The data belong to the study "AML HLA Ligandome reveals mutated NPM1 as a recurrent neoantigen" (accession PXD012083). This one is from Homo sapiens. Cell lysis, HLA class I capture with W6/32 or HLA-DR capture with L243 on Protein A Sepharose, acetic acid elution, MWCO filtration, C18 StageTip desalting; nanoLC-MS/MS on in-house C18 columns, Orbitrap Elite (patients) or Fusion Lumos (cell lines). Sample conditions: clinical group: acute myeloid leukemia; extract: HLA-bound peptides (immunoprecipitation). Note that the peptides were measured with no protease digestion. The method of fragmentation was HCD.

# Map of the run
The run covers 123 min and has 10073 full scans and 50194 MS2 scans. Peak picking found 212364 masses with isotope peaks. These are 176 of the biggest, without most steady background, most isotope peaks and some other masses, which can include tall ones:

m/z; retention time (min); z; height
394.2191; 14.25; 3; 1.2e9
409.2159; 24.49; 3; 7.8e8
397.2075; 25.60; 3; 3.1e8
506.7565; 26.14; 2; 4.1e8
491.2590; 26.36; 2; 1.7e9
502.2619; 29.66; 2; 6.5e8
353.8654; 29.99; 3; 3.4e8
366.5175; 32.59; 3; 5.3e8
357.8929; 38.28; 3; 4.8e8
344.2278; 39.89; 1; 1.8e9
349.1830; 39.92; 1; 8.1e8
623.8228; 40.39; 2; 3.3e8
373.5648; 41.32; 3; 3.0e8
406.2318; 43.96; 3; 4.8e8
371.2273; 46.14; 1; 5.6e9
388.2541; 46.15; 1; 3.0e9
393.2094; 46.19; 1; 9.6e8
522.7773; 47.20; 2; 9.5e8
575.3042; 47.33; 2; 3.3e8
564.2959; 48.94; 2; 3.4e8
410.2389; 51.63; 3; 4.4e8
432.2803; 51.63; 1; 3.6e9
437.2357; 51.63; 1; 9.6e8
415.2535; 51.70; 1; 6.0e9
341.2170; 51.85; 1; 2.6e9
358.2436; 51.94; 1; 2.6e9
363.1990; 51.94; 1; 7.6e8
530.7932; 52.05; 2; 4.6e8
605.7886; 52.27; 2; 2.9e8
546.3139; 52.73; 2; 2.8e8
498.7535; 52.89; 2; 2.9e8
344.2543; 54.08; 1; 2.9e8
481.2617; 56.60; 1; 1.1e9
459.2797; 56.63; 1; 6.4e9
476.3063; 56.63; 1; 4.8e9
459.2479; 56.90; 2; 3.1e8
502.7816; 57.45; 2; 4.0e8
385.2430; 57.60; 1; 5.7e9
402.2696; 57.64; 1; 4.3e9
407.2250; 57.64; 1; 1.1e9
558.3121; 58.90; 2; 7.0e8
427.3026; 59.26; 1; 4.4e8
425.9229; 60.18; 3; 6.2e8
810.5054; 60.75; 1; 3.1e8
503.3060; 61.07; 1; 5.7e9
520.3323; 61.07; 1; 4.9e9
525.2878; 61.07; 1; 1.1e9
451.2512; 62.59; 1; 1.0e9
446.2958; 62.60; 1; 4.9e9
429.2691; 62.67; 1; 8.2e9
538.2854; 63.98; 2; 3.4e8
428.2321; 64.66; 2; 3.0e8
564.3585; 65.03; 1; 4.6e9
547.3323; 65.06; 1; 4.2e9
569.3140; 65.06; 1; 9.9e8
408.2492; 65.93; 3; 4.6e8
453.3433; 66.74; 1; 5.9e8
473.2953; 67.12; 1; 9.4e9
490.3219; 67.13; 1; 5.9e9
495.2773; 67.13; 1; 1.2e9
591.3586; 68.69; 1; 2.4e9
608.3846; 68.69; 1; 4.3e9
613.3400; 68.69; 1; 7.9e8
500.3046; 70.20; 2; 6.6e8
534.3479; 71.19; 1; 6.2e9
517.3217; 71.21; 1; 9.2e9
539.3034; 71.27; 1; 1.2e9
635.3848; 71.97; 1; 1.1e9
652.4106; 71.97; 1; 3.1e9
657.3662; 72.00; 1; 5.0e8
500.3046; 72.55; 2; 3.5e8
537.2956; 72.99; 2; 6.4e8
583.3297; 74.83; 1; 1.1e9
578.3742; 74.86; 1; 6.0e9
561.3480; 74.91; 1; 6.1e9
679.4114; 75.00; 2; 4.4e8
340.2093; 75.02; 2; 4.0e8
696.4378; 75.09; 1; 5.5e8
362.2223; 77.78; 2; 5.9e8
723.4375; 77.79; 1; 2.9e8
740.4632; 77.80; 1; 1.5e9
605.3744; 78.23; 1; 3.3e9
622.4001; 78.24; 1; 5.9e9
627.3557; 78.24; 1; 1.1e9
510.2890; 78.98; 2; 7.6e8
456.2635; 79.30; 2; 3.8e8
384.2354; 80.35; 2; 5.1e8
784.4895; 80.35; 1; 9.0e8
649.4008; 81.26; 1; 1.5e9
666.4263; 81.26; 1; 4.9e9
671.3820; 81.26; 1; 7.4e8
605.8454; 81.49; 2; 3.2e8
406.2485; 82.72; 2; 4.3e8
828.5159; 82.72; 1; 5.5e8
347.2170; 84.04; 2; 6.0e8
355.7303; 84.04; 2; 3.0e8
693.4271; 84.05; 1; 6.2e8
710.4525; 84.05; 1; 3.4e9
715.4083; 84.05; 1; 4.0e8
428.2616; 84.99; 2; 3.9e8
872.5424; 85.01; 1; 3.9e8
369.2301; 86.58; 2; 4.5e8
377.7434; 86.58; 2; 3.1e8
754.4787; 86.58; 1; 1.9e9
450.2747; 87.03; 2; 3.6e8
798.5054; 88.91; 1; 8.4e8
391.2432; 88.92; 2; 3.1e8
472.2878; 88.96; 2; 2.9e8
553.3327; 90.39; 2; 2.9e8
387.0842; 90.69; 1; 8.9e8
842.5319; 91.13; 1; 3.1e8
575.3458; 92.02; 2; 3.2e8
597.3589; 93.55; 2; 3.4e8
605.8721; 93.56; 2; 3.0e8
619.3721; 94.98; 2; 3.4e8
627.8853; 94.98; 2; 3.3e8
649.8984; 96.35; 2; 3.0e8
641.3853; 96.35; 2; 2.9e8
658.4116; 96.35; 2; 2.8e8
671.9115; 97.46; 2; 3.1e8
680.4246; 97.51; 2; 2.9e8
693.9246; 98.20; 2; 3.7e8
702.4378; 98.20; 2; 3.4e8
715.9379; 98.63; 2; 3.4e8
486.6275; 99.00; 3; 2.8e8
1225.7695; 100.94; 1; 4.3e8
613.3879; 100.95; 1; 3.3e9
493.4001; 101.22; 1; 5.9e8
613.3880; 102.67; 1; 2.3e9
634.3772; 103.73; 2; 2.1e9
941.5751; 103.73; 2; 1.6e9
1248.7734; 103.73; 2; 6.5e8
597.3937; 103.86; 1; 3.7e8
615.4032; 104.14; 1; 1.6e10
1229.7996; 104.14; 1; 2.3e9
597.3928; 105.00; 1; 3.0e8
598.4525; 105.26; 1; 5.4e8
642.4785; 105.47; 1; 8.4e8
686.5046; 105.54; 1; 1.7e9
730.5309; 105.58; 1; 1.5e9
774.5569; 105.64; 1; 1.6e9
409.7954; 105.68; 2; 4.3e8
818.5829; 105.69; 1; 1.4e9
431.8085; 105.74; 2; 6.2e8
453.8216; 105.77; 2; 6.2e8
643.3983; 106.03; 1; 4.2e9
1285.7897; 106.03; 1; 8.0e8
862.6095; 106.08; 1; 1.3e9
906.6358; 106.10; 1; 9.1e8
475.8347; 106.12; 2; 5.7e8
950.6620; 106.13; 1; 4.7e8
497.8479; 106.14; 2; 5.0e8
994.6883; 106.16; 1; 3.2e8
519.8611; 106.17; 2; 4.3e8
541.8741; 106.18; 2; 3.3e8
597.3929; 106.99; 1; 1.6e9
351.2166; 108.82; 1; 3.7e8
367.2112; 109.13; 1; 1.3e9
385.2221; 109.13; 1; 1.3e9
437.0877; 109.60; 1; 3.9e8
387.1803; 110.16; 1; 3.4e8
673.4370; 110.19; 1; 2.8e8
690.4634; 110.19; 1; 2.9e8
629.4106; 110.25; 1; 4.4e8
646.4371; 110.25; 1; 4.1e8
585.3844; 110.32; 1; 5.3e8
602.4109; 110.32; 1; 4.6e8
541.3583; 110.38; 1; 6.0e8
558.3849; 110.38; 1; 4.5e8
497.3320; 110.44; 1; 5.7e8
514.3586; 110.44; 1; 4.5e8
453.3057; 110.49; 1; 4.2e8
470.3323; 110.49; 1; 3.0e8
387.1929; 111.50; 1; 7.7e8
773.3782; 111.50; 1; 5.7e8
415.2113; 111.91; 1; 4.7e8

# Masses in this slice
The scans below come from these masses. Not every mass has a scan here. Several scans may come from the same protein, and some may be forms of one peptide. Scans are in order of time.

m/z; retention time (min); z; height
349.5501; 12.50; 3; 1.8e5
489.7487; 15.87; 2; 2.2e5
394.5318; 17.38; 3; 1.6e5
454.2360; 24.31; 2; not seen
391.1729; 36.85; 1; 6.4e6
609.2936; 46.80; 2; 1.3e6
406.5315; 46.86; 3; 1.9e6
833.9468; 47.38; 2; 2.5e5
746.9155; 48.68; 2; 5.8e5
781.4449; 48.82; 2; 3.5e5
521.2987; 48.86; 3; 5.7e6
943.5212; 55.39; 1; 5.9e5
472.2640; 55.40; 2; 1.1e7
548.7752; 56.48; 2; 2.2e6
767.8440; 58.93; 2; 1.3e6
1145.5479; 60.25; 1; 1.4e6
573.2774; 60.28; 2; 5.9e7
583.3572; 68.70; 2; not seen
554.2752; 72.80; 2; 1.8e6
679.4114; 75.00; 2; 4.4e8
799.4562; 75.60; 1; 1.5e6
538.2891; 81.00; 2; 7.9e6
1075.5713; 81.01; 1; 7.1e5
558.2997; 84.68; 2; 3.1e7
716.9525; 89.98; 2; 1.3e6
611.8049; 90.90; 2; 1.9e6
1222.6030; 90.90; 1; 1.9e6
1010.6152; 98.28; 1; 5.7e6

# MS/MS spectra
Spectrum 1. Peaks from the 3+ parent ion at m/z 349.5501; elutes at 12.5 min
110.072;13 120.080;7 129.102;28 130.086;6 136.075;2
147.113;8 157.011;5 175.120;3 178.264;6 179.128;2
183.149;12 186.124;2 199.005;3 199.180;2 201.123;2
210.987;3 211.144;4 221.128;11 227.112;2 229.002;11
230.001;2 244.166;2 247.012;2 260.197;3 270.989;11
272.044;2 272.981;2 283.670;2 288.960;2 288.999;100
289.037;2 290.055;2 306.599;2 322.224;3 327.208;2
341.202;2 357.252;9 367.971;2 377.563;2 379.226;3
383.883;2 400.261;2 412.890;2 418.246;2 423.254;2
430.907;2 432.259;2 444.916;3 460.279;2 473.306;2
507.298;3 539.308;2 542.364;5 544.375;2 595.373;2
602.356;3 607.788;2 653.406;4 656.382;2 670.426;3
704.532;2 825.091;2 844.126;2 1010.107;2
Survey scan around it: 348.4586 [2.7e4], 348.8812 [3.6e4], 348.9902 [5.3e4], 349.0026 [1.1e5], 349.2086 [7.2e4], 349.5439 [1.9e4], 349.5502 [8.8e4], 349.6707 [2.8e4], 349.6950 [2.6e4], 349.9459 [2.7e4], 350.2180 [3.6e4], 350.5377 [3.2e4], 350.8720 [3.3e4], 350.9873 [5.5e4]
Identified fragments: 120.080 imm. F, 129.102 y1-18, 130.086 y1-17, 147.113 y1, 179.128 y3^2, 260.197 y2, 357.252 y3, 542.364 y5, 670.426 y6
Match: KTFQGKPIK - very likely, 90%
Protein: La-related protein 4B (LARP4B, Q92615)

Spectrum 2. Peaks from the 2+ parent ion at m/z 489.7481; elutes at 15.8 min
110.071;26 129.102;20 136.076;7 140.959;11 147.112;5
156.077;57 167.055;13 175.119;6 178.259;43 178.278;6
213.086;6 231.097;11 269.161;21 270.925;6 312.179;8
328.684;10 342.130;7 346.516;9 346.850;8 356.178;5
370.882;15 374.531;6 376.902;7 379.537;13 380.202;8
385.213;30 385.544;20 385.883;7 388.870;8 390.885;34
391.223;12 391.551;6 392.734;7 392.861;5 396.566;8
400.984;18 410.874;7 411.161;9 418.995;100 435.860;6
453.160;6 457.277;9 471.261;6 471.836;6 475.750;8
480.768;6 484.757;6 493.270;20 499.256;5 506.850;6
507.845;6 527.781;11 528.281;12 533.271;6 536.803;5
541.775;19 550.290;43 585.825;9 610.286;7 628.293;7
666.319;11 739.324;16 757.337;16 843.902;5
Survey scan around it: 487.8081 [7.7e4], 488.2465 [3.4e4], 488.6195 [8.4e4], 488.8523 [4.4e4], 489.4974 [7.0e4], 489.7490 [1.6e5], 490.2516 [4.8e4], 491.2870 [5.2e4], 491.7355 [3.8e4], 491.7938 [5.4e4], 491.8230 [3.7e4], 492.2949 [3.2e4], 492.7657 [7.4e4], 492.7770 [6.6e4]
Identified fragments: no assignments
Match: no confident match

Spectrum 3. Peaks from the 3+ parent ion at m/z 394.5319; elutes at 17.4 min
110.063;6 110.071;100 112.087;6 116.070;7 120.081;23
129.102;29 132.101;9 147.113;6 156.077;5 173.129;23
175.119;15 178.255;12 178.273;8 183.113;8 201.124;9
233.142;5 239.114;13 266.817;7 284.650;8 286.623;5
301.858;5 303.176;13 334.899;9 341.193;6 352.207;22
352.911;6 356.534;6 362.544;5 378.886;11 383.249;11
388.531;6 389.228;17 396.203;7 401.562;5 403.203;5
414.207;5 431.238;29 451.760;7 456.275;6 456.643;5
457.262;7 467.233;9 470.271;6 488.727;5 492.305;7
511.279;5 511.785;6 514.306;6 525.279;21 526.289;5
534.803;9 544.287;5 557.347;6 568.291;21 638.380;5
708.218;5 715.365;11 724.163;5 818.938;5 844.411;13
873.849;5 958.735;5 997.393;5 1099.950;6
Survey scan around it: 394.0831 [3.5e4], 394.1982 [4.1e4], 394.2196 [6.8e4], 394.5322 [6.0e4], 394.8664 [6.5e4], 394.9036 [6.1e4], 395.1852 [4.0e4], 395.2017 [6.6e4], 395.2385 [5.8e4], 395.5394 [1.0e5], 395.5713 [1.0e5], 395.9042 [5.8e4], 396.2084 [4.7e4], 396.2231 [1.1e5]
Identified fragments: 110.071 imm. H, 112.087 imm. R-17, 120.081 imm. F, 175.119 y1, 239.114 b2, 284.650 y4^2, 303.176 y2, 388.531 prec-18^3, 414.207 y3-17, 431.238 y3, 467.233 b4, 568.291 y4, 715.365 y5, 844.411 y6
Match: HTVEFHQQR - near certain, 99%
Protein: tRNA (adenine(58)-N(1))-methyltransferase catalytic subunit TRMT61A (TRMT61A, Q96FX7)

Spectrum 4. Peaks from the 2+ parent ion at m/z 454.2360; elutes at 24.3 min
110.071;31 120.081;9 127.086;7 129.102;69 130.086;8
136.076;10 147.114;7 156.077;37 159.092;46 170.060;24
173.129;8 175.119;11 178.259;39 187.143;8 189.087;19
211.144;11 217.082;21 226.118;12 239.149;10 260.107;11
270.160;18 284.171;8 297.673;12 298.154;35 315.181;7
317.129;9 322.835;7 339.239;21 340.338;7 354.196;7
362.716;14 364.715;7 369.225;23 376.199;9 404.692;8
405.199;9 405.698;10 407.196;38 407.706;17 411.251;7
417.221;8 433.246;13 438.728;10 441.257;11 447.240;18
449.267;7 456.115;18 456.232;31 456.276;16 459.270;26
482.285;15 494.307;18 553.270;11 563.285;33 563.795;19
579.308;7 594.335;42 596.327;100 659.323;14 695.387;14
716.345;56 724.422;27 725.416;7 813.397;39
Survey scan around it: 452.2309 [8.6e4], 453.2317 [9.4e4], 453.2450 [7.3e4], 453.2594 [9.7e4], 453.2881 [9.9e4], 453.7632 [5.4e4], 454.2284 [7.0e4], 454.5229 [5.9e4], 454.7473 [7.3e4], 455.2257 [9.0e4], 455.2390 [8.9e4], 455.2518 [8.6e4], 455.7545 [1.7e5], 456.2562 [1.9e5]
Identified fragments: no assignments
Match: no confident match

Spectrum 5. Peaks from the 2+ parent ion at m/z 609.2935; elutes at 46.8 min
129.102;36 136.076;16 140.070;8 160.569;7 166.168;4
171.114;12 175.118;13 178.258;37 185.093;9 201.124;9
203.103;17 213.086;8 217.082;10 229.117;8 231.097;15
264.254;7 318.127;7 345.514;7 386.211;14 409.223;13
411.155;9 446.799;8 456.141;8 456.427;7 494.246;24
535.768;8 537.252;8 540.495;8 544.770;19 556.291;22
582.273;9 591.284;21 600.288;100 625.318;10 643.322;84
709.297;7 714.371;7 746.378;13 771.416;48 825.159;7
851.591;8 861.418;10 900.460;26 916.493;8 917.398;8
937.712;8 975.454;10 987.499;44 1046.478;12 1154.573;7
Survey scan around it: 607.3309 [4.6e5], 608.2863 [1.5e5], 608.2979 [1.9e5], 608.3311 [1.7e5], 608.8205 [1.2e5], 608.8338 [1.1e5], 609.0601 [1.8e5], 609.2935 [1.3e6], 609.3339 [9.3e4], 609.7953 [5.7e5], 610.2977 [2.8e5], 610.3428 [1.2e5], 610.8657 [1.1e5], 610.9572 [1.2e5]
Identified fragments: 175.118 y1, 203.103 a2, 213.086 b2-18, 217.082 internal SE, 231.097 b2, 318.127 b3, 386.211 y6^2, 409.223 y3, 494.246 y8^2, 535.768 y9-18^2, 544.770 y9^2, 556.291 y4, 600.288 prec-18^2, 625.318 y5-18, 643.322 y5, 771.416 y6, 900.460 y7, 987.499 y8
Match: ETSEKSFFSR - near certain, 99%
Protein: CDK5 regulatory subunit-associated protein 2 (CDK5RAP2, Q96SN8)

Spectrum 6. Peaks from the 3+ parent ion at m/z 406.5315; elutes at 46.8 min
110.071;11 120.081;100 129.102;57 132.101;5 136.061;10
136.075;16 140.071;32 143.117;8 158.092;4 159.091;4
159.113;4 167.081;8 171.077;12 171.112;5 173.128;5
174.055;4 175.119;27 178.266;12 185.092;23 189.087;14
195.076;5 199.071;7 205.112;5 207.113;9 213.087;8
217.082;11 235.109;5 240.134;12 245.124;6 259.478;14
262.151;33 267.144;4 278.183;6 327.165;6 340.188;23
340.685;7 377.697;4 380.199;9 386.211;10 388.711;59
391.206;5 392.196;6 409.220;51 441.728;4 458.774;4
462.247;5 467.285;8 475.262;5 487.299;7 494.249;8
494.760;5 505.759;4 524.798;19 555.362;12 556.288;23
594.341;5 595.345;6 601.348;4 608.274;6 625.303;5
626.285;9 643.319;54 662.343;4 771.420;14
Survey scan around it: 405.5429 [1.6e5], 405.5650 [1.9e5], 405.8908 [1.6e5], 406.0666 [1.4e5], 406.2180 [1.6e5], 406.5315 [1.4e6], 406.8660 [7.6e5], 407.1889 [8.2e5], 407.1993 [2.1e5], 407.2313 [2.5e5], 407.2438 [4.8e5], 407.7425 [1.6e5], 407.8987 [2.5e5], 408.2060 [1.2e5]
Same neutral mass as scan 5, at another charge and at about the same time. Shared peaks include that scan's y1, y3, y4, y5, y6, y6^2 and y8^2.
Identified fragments: 120.081 imm. F, 158.092 y1-17, 171.077 internal TS-18, 175.119 y1, 189.087 internal TS, 199.071 internal SE-18, 205.112 y3^2, 207.113 internal SF-28, 213.087 b2-18, 217.082 internal SE, 235.109 internal SF, 245.124 y2-17, 262.151 y2, 377.697 y6-17^2, 386.211 y6^2, 391.206 y3-18, 392.196 y3-17, 409.220 y3, 441.728 y7-18^2, 494.249 y8^2, 556.288 y4, 643.319 y5, 771.420 y6
Match: ETSEKSFFSR - near certain, 99%
Protein: CDK5 regulatory subunit-associated protein 2 (CDK5RAP2, Q96SN8)

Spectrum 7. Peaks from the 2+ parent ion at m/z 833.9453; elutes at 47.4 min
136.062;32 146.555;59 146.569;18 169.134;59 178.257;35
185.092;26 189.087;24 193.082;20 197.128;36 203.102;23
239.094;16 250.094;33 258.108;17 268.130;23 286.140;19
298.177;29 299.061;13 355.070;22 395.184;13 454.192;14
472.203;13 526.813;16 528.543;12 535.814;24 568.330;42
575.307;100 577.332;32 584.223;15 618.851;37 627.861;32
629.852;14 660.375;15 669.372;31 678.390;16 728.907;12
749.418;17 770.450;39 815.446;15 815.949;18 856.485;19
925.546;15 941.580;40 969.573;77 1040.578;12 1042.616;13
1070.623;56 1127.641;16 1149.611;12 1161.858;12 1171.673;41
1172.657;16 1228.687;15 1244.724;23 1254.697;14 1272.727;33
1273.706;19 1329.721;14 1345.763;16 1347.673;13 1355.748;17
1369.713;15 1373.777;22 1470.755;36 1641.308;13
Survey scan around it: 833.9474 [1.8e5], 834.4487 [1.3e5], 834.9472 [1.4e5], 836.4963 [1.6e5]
Identified fragments: 169.134 a2, 193.082 y2, 197.128 b2, 298.177 b3, 395.184 y4, 526.813 b10-18^2, 535.814 b10^2, 577.332 b11-18^2, 627.861 b12-18^2, 678.390 b13-18^2, 728.907 b14-18^2, 856.485 b8, 941.580 a9, 969.573 b9, 1070.623 b10, 1171.673 b11, 1244.724 a12, 1254.697 b12-18, 1272.727 b12, 1355.748 b13-18, 1369.713 y13, 1373.777 b13, 1470.755 y14
Match: PVTVTRTTITTTTTSS - near certain, 99%
Protein: Myeloid-associated differentiation marker (MYADM, Q96S97)

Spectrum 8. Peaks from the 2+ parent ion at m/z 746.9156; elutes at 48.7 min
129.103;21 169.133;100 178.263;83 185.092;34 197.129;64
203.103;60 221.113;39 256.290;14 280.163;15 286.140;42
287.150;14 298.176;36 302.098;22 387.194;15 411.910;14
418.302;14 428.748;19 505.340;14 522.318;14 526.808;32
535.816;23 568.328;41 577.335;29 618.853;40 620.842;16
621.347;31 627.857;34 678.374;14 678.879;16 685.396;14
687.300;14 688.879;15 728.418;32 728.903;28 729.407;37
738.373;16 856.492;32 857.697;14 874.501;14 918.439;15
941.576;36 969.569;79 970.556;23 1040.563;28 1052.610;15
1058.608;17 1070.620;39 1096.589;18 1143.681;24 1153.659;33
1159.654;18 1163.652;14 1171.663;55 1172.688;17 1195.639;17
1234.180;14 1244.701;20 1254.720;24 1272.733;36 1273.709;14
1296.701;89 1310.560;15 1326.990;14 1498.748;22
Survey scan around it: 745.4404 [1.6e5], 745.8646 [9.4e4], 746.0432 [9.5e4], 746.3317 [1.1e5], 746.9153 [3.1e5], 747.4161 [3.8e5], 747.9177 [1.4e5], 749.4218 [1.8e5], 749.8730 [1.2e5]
Against scan 7, this peptide measures about 174.06 Da lighter. Shared peaks include that scan's b2, b3, b8, b9, b10, b10^2, b11 and b12. Shifted by that mass: scan 7's y13 to 1195.639 (y11 here), y14 to 1296.701 (y12 here).
Identified fragments: 169.133 a2, 197.129 b2, 203.103 y2-18, 221.113 y2, 280.163 b3-18, 298.176 b3, 428.748 b8^2, 526.808 b10-18^2, 535.816 b10^2, 577.335 b11-18^2, 627.857 b12-18^2, 678.374 b13-18^2, 678.879 b13-17^2, 738.373 y7, 856.492 b8, 941.576 a9, 969.569 b9, 1052.610 b10-18, 1070.620 b10, 1096.589 y10, 1143.681 a11, 1153.659 b11-18, 1171.663 b11, 1195.639 y11, 1254.720 b12-18, 1272.733 b12, 1296.701 y12
Match: PVTVTRTTITTTTT - near certain, 99%
Protein: Myeloid-associated differentiation marker (MYADM, Q96S97)

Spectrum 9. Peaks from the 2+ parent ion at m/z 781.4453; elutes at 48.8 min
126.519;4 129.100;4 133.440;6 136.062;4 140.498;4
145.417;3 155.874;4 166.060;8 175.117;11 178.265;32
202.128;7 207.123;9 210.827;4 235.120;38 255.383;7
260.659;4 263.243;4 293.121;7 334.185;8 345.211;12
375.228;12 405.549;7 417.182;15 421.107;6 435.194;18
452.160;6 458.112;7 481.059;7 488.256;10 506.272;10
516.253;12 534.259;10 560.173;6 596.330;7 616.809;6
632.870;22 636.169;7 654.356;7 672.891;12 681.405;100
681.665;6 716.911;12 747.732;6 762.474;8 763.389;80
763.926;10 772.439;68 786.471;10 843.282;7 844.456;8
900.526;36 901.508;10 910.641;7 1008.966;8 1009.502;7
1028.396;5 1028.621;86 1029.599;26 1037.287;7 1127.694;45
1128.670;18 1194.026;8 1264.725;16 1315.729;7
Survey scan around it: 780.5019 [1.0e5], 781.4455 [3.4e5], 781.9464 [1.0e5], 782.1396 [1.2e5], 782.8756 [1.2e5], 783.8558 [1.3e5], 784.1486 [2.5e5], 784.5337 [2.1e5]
Identified fragments: 175.117 y1, 334.185 internal PHV, 375.228 y3, 417.182 b4-18, 435.194 b4, 516.253 b5-18, 534.259 b5, 632.870 y11^2, 672.891 y12-17^2, 681.405 y12^2, 716.911 y13^2, 772.439 prec-18^2, 786.471 y7, 900.526 y8, 1028.621 y9, 1127.694 y10, 1264.725 y11
Match: EAPHVKNNAIISLR - near certain, 99%
Protein: Zinc transporter ZIP10 (SLC39A10, Q9ULF5)

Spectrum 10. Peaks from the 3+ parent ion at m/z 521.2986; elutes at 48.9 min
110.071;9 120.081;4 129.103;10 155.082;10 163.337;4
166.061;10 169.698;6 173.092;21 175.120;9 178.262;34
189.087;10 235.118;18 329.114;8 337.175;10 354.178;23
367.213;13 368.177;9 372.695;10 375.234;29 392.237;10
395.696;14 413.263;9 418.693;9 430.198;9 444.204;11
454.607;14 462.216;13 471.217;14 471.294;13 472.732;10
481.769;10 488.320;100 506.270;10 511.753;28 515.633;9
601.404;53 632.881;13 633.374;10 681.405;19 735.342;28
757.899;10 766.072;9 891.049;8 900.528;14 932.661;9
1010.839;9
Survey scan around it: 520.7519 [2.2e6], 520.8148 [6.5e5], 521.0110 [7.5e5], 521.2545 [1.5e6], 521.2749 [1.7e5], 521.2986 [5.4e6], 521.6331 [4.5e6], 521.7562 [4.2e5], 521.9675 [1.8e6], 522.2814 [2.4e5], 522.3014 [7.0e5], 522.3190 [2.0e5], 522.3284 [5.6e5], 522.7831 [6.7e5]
The same neutral mass as scan 9, in a different charge state and at about the same time. Shared peaks include that scan's y1, y3, y8, y11^2 and y12^2.
Identified fragments: 110.071 imm. H, 173.092 a2, 175.120 y1, 235.118 internal PH, 375.234 y3, 454.607 y12^3, 471.294 y4-17, 472.732 b9-17^2, 488.320 y4, 601.404 y5, 632.881 y11^2, 681.405 y12^2, 900.528 y8
Match: EAPHVKNNAIISLR - near certain, 99%
Protein: Zinc transporter ZIP10 (SLC39A10, Q9ULF5)

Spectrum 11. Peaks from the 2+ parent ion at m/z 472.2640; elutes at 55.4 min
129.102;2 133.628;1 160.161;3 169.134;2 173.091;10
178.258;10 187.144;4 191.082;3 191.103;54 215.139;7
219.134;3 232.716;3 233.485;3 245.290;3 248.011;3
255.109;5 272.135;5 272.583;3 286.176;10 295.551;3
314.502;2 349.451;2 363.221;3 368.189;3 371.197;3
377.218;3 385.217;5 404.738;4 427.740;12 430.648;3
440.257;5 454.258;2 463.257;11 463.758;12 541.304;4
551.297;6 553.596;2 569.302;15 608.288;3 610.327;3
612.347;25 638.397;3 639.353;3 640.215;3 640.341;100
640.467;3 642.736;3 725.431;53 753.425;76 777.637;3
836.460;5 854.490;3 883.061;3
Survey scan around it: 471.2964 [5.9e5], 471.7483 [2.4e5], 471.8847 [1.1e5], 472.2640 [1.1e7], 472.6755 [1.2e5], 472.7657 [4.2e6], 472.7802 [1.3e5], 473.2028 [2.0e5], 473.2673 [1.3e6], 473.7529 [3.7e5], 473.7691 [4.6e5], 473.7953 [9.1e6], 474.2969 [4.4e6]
Identified fragments: 173.091 y2-18, 187.144 internal LT-28, 191.103 y2, 215.139 internal LT, 255.109 b2-17, 272.135 b2, 286.176 y3-18, 368.189 b3-17, 377.218 b7^2, 385.217 b3, 427.740 b8^2, 463.257 prec-18^2, 463.758 prec-18^2 isotope, 551.297 b5-18, 569.302 b5, 612.347 a6, 640.341 b6, 725.431 a7, 753.425 b7, 836.460 b8-18
Match: DRLPSALTA - near certain, 99%
Protein: La-related protein 4B (LARP4B, Q92615)

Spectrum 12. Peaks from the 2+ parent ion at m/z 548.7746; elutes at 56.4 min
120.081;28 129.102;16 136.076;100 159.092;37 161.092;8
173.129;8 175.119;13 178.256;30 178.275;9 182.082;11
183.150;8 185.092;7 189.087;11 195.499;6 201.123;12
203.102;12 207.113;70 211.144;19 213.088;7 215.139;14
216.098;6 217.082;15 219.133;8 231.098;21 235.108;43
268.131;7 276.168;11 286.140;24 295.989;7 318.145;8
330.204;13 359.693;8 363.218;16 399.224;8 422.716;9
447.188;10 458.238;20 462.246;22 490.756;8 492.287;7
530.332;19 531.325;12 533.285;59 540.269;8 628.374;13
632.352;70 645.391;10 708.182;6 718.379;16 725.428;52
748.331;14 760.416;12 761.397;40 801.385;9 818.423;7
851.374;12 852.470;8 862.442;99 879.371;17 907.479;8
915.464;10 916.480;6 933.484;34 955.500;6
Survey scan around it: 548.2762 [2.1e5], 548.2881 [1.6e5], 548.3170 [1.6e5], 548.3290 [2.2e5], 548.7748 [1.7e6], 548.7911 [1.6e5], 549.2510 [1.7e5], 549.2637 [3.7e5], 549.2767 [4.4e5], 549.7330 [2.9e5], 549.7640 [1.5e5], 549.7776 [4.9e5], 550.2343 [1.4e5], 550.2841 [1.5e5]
Identified fragments: 136.076 imm. Y, 159.092 imm. W, 175.119 y1, 203.102 internal TE-28, 207.113 a2, 213.088 internal TE-18, 231.098 internal TE, 235.108 b2, 276.168 y2, 318.145 b3-18, 422.716 y7-18^2, 447.188 b4-18, 458.238 y8-18^2, 462.246 y3, 533.285 y4, 540.269 prec-17^2, 632.352 y5, 761.397 y6, 862.442 y7, 915.464 y8-18, 933.484 y8
Match: YATEVAWTR - near certain, 99%
Protein: Myeloid-associated differentiation marker (MYADM, Q96S97)

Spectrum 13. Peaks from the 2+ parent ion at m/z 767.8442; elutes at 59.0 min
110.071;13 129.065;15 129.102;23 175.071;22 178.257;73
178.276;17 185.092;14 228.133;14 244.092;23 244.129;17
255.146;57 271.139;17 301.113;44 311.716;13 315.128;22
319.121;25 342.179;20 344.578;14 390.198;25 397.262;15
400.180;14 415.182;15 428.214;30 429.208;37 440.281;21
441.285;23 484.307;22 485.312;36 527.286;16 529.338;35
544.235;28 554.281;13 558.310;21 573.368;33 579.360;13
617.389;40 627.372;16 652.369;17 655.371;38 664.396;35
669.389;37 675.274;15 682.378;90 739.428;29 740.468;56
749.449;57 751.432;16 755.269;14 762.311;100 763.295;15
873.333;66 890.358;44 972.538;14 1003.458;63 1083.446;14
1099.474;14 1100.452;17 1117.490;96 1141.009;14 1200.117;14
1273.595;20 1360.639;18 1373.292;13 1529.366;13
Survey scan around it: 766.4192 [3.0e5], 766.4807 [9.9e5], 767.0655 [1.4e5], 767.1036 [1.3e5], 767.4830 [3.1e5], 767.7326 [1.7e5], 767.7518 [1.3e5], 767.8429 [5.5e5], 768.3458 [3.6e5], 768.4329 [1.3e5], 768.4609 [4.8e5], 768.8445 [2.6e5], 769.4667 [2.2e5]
Identified fragments: 110.071 imm. H, 175.071 b2, 228.133 internal NL, 244.092 b3-18, 244.129 internal SGV, 255.146 y2, 271.139 internal GVN, 301.113 b4-18, 319.121 b4, 342.179 y3, 400.180 b5-18, 429.208 y4, 544.235 y5, 675.274 y6, 762.311 y7, 873.333 y8-17, 890.358 y8, 1003.458 y9, 1099.474 y10-18, 1100.452 y10-17, 1117.490 y10, 1273.595 y12, 1360.639 y13
Match: SSSGVNLQSMDSSHV - near certain, 99%
Protein: Proliferating cell nuclear antigen (PCNA, P12004)

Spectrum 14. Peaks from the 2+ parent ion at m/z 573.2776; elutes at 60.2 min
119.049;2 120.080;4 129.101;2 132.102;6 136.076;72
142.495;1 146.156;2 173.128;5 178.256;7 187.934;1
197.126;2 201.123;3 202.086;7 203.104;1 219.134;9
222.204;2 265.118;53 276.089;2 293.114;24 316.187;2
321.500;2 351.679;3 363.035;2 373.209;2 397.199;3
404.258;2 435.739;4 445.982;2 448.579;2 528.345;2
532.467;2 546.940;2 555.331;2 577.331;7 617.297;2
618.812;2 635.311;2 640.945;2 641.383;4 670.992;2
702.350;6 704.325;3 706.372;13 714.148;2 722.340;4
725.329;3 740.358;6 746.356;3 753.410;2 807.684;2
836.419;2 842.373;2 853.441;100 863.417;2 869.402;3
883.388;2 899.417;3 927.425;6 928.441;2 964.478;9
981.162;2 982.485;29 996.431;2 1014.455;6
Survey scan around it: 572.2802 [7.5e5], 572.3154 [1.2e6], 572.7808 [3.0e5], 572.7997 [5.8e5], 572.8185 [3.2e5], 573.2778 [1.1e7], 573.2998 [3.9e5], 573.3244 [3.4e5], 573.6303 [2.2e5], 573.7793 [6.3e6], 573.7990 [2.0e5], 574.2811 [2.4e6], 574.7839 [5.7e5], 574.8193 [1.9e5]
Identified fragments: 120.080 imm. F, 132.102 y1, 136.076 imm. Y, 201.123 y2-18, 203.104 internal TT, 219.134 y2, 265.118 a2, 293.114 b2, 577.331 y5, 706.372 y6, 725.329 b5, 836.419 y7-17, 853.441 y7, 927.425 b7, 964.478 y8-18, 982.485 y8, 1014.455 b8
Match: YEFERTTSI - near certain, 99%
Protein: Centrosomal protein of 76 kDa (CEP76, Q8TAP6)

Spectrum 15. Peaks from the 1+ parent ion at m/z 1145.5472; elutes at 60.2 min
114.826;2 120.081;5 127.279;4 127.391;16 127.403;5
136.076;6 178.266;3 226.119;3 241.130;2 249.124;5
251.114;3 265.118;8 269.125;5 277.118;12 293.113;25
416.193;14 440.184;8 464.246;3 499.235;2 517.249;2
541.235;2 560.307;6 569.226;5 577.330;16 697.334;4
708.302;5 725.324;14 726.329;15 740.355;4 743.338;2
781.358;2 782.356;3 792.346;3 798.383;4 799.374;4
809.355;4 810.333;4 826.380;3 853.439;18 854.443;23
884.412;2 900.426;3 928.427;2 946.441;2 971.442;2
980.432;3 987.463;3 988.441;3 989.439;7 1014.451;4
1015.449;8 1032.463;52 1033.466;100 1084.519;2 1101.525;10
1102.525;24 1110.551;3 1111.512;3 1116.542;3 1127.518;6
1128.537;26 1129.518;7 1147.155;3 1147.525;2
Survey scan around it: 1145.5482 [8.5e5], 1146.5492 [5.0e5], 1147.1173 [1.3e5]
The same neutral mass as scan 14, in a different charge state and at about the same time. Recurring here: that scan's b2, b5, b8, y5 and y7.
Identified fragments: 120.081 imm. F, 136.076 imm. Y, 265.118 a2, 293.113 b2, 440.184 b3, 560.307 y5-17, 569.226 b4, 577.330 y5, 697.334 a5, 708.302 b5-17, 725.324 b5, 798.383 a6, 809.355 b6-17, 826.380 b6, 853.439 y7, 1014.451 b8
Match: YEFERTTSI - near certain, 99%
Protein: Centrosomal protein of 76 kDa (CEP76, Q8TAP6)

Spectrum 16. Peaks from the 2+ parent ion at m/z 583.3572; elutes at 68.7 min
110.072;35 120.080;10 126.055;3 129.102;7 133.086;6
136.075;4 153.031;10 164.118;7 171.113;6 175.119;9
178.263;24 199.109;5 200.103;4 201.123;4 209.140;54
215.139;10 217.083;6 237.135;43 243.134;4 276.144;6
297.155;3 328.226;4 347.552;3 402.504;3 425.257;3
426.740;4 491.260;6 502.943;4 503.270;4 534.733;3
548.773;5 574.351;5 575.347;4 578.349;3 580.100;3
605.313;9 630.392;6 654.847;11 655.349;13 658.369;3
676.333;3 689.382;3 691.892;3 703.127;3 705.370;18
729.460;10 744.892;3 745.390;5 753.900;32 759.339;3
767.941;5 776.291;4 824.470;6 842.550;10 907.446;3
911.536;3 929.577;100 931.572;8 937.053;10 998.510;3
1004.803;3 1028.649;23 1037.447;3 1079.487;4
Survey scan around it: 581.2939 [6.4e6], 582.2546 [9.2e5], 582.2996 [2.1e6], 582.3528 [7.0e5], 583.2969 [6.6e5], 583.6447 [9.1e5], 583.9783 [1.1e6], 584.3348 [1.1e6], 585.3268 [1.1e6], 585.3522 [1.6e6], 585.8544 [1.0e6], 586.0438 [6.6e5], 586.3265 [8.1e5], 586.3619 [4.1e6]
Identified fragments: 110.072 imm. H, 175.119 y1, 201.123 internal SL, 209.140 a2, 215.139 internal LT, 237.135 b2, 574.351 prec-18^2, 630.392 y5, 729.460 y6, 842.550 y7, 929.577 y8, 1028.649 y9
Match: HVSLVQLTLR - very likely, 95%
Protein: Proliferating cell nuclear antigen (PCNA, P12004)

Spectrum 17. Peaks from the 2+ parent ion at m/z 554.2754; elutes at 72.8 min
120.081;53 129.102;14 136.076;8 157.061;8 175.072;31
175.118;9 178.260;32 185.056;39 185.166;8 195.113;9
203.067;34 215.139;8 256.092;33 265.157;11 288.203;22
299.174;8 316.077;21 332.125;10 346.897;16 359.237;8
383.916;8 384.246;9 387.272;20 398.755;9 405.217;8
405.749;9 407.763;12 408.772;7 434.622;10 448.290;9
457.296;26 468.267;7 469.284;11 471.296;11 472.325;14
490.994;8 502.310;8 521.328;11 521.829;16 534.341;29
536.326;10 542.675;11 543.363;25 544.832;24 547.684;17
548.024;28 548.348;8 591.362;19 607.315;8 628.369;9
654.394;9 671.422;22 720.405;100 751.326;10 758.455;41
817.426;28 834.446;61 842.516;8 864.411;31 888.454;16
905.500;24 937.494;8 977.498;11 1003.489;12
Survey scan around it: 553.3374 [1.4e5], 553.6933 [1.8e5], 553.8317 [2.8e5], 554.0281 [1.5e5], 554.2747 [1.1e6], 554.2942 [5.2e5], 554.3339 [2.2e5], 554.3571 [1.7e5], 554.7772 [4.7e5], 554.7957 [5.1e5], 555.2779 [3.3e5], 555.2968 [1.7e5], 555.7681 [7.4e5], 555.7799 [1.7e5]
Identified fragments: no assignments
Match: no reliable match

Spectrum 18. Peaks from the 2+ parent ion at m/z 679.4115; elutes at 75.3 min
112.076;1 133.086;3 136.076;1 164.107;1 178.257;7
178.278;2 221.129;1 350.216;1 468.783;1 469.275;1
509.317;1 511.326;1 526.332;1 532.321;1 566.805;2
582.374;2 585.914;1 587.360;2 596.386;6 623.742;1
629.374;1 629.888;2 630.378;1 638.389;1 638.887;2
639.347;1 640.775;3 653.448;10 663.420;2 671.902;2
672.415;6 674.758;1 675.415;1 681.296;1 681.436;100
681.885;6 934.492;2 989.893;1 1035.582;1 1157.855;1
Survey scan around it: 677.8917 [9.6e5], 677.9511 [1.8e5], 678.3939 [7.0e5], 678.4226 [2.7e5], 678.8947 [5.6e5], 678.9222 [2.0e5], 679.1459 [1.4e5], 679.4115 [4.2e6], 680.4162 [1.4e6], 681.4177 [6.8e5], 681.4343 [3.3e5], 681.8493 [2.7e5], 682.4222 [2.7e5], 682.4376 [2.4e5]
Identified fragments: no assignments
Match: unknown

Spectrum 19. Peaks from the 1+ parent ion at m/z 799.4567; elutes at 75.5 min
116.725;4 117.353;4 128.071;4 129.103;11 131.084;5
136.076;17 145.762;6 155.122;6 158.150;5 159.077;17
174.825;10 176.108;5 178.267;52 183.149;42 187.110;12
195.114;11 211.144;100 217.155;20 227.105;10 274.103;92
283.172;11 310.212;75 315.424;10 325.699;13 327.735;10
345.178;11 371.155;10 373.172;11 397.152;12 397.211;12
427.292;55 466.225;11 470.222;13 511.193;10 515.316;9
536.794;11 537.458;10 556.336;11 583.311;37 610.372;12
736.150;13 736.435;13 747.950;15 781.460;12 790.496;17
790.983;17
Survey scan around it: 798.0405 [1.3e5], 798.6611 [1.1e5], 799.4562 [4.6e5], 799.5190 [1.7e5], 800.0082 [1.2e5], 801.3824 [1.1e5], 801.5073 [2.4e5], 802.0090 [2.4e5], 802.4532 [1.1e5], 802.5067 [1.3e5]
Identified fragments: 131.084 a2, 159.077 b2, 217.155 y2, 274.103 b3, 310.212 internal VPL, 345.178 a4, 373.172 b4, 427.292 y4, 470.222 b5, 583.311 b6
Match: SADVPLVV - near certain, 98%
Protein: Proliferating cell nuclear antigen (PCNA, P12004)

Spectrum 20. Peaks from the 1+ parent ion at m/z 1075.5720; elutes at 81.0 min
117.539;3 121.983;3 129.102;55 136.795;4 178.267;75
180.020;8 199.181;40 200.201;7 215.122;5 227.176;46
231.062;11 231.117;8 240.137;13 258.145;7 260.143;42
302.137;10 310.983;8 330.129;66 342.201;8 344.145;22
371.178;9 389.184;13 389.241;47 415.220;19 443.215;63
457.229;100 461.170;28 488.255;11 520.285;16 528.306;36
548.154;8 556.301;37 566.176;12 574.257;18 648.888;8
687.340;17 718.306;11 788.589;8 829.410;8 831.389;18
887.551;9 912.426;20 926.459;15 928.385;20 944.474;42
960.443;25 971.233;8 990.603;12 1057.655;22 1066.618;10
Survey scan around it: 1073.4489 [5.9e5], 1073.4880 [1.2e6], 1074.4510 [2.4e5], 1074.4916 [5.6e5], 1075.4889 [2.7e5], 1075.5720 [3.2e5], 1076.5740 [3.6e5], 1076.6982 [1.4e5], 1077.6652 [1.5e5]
Identified fragments: 199.181 a2, 227.176 b2, 330.129 internal DDV, 342.201 b3, 344.145 internal IDD, 371.178 internal MKE-18, 389.184 internal MKE, 389.241 y3, 443.215 internal IDDV, 457.229 b4, 461.170 internal DDVM, 488.255 internal VMKE, 520.285 y4, 528.306 a5, 556.301 b5, 687.340 b6, 831.389 y7-18, 926.459 b8-18, 944.474 b8
Match: IIDDVMKEL - near certain, 99%
Protein: Centrosomal protein of 76 kDa (CEP76, Q8TAP6)

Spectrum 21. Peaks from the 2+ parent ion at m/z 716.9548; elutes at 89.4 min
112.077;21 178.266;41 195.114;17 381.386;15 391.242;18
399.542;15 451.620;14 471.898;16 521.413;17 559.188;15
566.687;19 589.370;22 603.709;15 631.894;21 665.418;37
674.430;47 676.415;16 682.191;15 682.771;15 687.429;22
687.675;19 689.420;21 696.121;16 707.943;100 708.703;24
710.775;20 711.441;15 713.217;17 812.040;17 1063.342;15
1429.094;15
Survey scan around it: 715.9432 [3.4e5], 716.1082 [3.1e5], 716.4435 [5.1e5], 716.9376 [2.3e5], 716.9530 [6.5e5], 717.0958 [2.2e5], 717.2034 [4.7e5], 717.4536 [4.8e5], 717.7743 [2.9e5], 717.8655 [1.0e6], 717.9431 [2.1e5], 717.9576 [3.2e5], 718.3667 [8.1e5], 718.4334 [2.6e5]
Identified fragments: no assignments
Match: unknown

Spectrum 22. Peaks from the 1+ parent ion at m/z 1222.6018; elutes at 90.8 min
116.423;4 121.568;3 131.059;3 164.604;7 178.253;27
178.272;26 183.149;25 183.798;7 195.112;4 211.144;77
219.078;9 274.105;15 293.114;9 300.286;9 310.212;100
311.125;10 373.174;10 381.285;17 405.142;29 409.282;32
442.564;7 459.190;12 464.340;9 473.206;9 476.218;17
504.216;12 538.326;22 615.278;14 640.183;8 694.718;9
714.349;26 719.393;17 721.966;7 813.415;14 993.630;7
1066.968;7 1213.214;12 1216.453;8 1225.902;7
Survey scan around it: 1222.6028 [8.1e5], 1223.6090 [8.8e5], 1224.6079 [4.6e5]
Identified fragments: 219.078 b2, 293.114 y2-18, 311.125 y2, 405.142 b4, 476.218 a5, 504.216 b5, 714.349 b7, 719.393 y6, 813.415 b8
Match: MSADVPLVVEY - near certain, 99%
Protein: Proliferating cell nuclear antigen (PCNA, P12004)

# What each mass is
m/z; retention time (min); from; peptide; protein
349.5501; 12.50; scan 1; KTFQGKPIK; LARP4B
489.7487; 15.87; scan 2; unlabelled; -
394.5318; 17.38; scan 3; HTVEFHQQR; TRMT61A
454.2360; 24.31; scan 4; unlabelled; -
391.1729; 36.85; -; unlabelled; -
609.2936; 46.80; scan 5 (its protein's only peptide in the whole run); ETSEKSFFSR; CDK5RAP2 (rests on one peptide)
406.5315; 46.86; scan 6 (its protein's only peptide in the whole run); ETSEKSFFSR; CDK5RAP2 (rests on one peptide)
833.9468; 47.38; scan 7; PVTVTRTTITTTTTSS; MYADM
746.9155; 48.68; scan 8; PVTVTRTTITTTTT; MYADM
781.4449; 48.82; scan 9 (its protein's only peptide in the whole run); EAPHVKNNAIISLR; SLC39A10 (rests on one peptide)
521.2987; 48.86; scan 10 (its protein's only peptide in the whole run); EAPHVKNNAIISLR; SLC39A10 (rests on one peptide)
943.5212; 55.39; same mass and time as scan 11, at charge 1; DRLPSALTA; LARP4B
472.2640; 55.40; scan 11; DRLPSALTA; LARP4B
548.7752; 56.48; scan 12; YATEVAWTR; MYADM
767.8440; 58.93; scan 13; SSSGVNLQSMDSSHV; PCNA
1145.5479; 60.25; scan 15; YEFERTTSI; CEP76
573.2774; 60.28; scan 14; YEFERTTSI; CEP76
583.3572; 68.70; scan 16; HVSLVQLTLR; PCNA
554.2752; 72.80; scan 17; unlabelled; -
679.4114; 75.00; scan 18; likely an ethoxylated polymer, one of a series with steps of C2H4O; -
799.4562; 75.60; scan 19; SADVPLVV; PCNA
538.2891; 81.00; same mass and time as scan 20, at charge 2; IIDDVMKEL; CEP76
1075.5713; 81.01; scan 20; IIDDVMKEL; CEP76
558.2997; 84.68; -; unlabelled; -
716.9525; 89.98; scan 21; unlabelled; -
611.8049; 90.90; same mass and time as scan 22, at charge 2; MSADVPLVVEY; PCNA
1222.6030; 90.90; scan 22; MSADVPLVVEY; PCNA
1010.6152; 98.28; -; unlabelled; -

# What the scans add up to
- Scans 1 and 11: 2 peptides of La-related protein 4B (LARP4B, Q92615). These scans cover residues 297-305 and 622-630 of its 738 residues.
- Scans 7, 8 and 12: 3 peptides of Myeloid-associated differentiation marker (MYADM, Q96S97). These scans cover residues 2-17 and 151-159 of its 322 residues.
- Scans 13, 16, 19 and 22: 4 peptides of Proliferating cell nuclear antigen (PCNA, P12004). These scans cover residues 31-53 and 229-239 of its 261 residues.
- Scans 14, 15 and 20: 2 peptides of Centrosomal protein of 76 kDa (CEP76, Q8TAP6). These scans cover residues 61-69 and 564-572 of its 659 residues.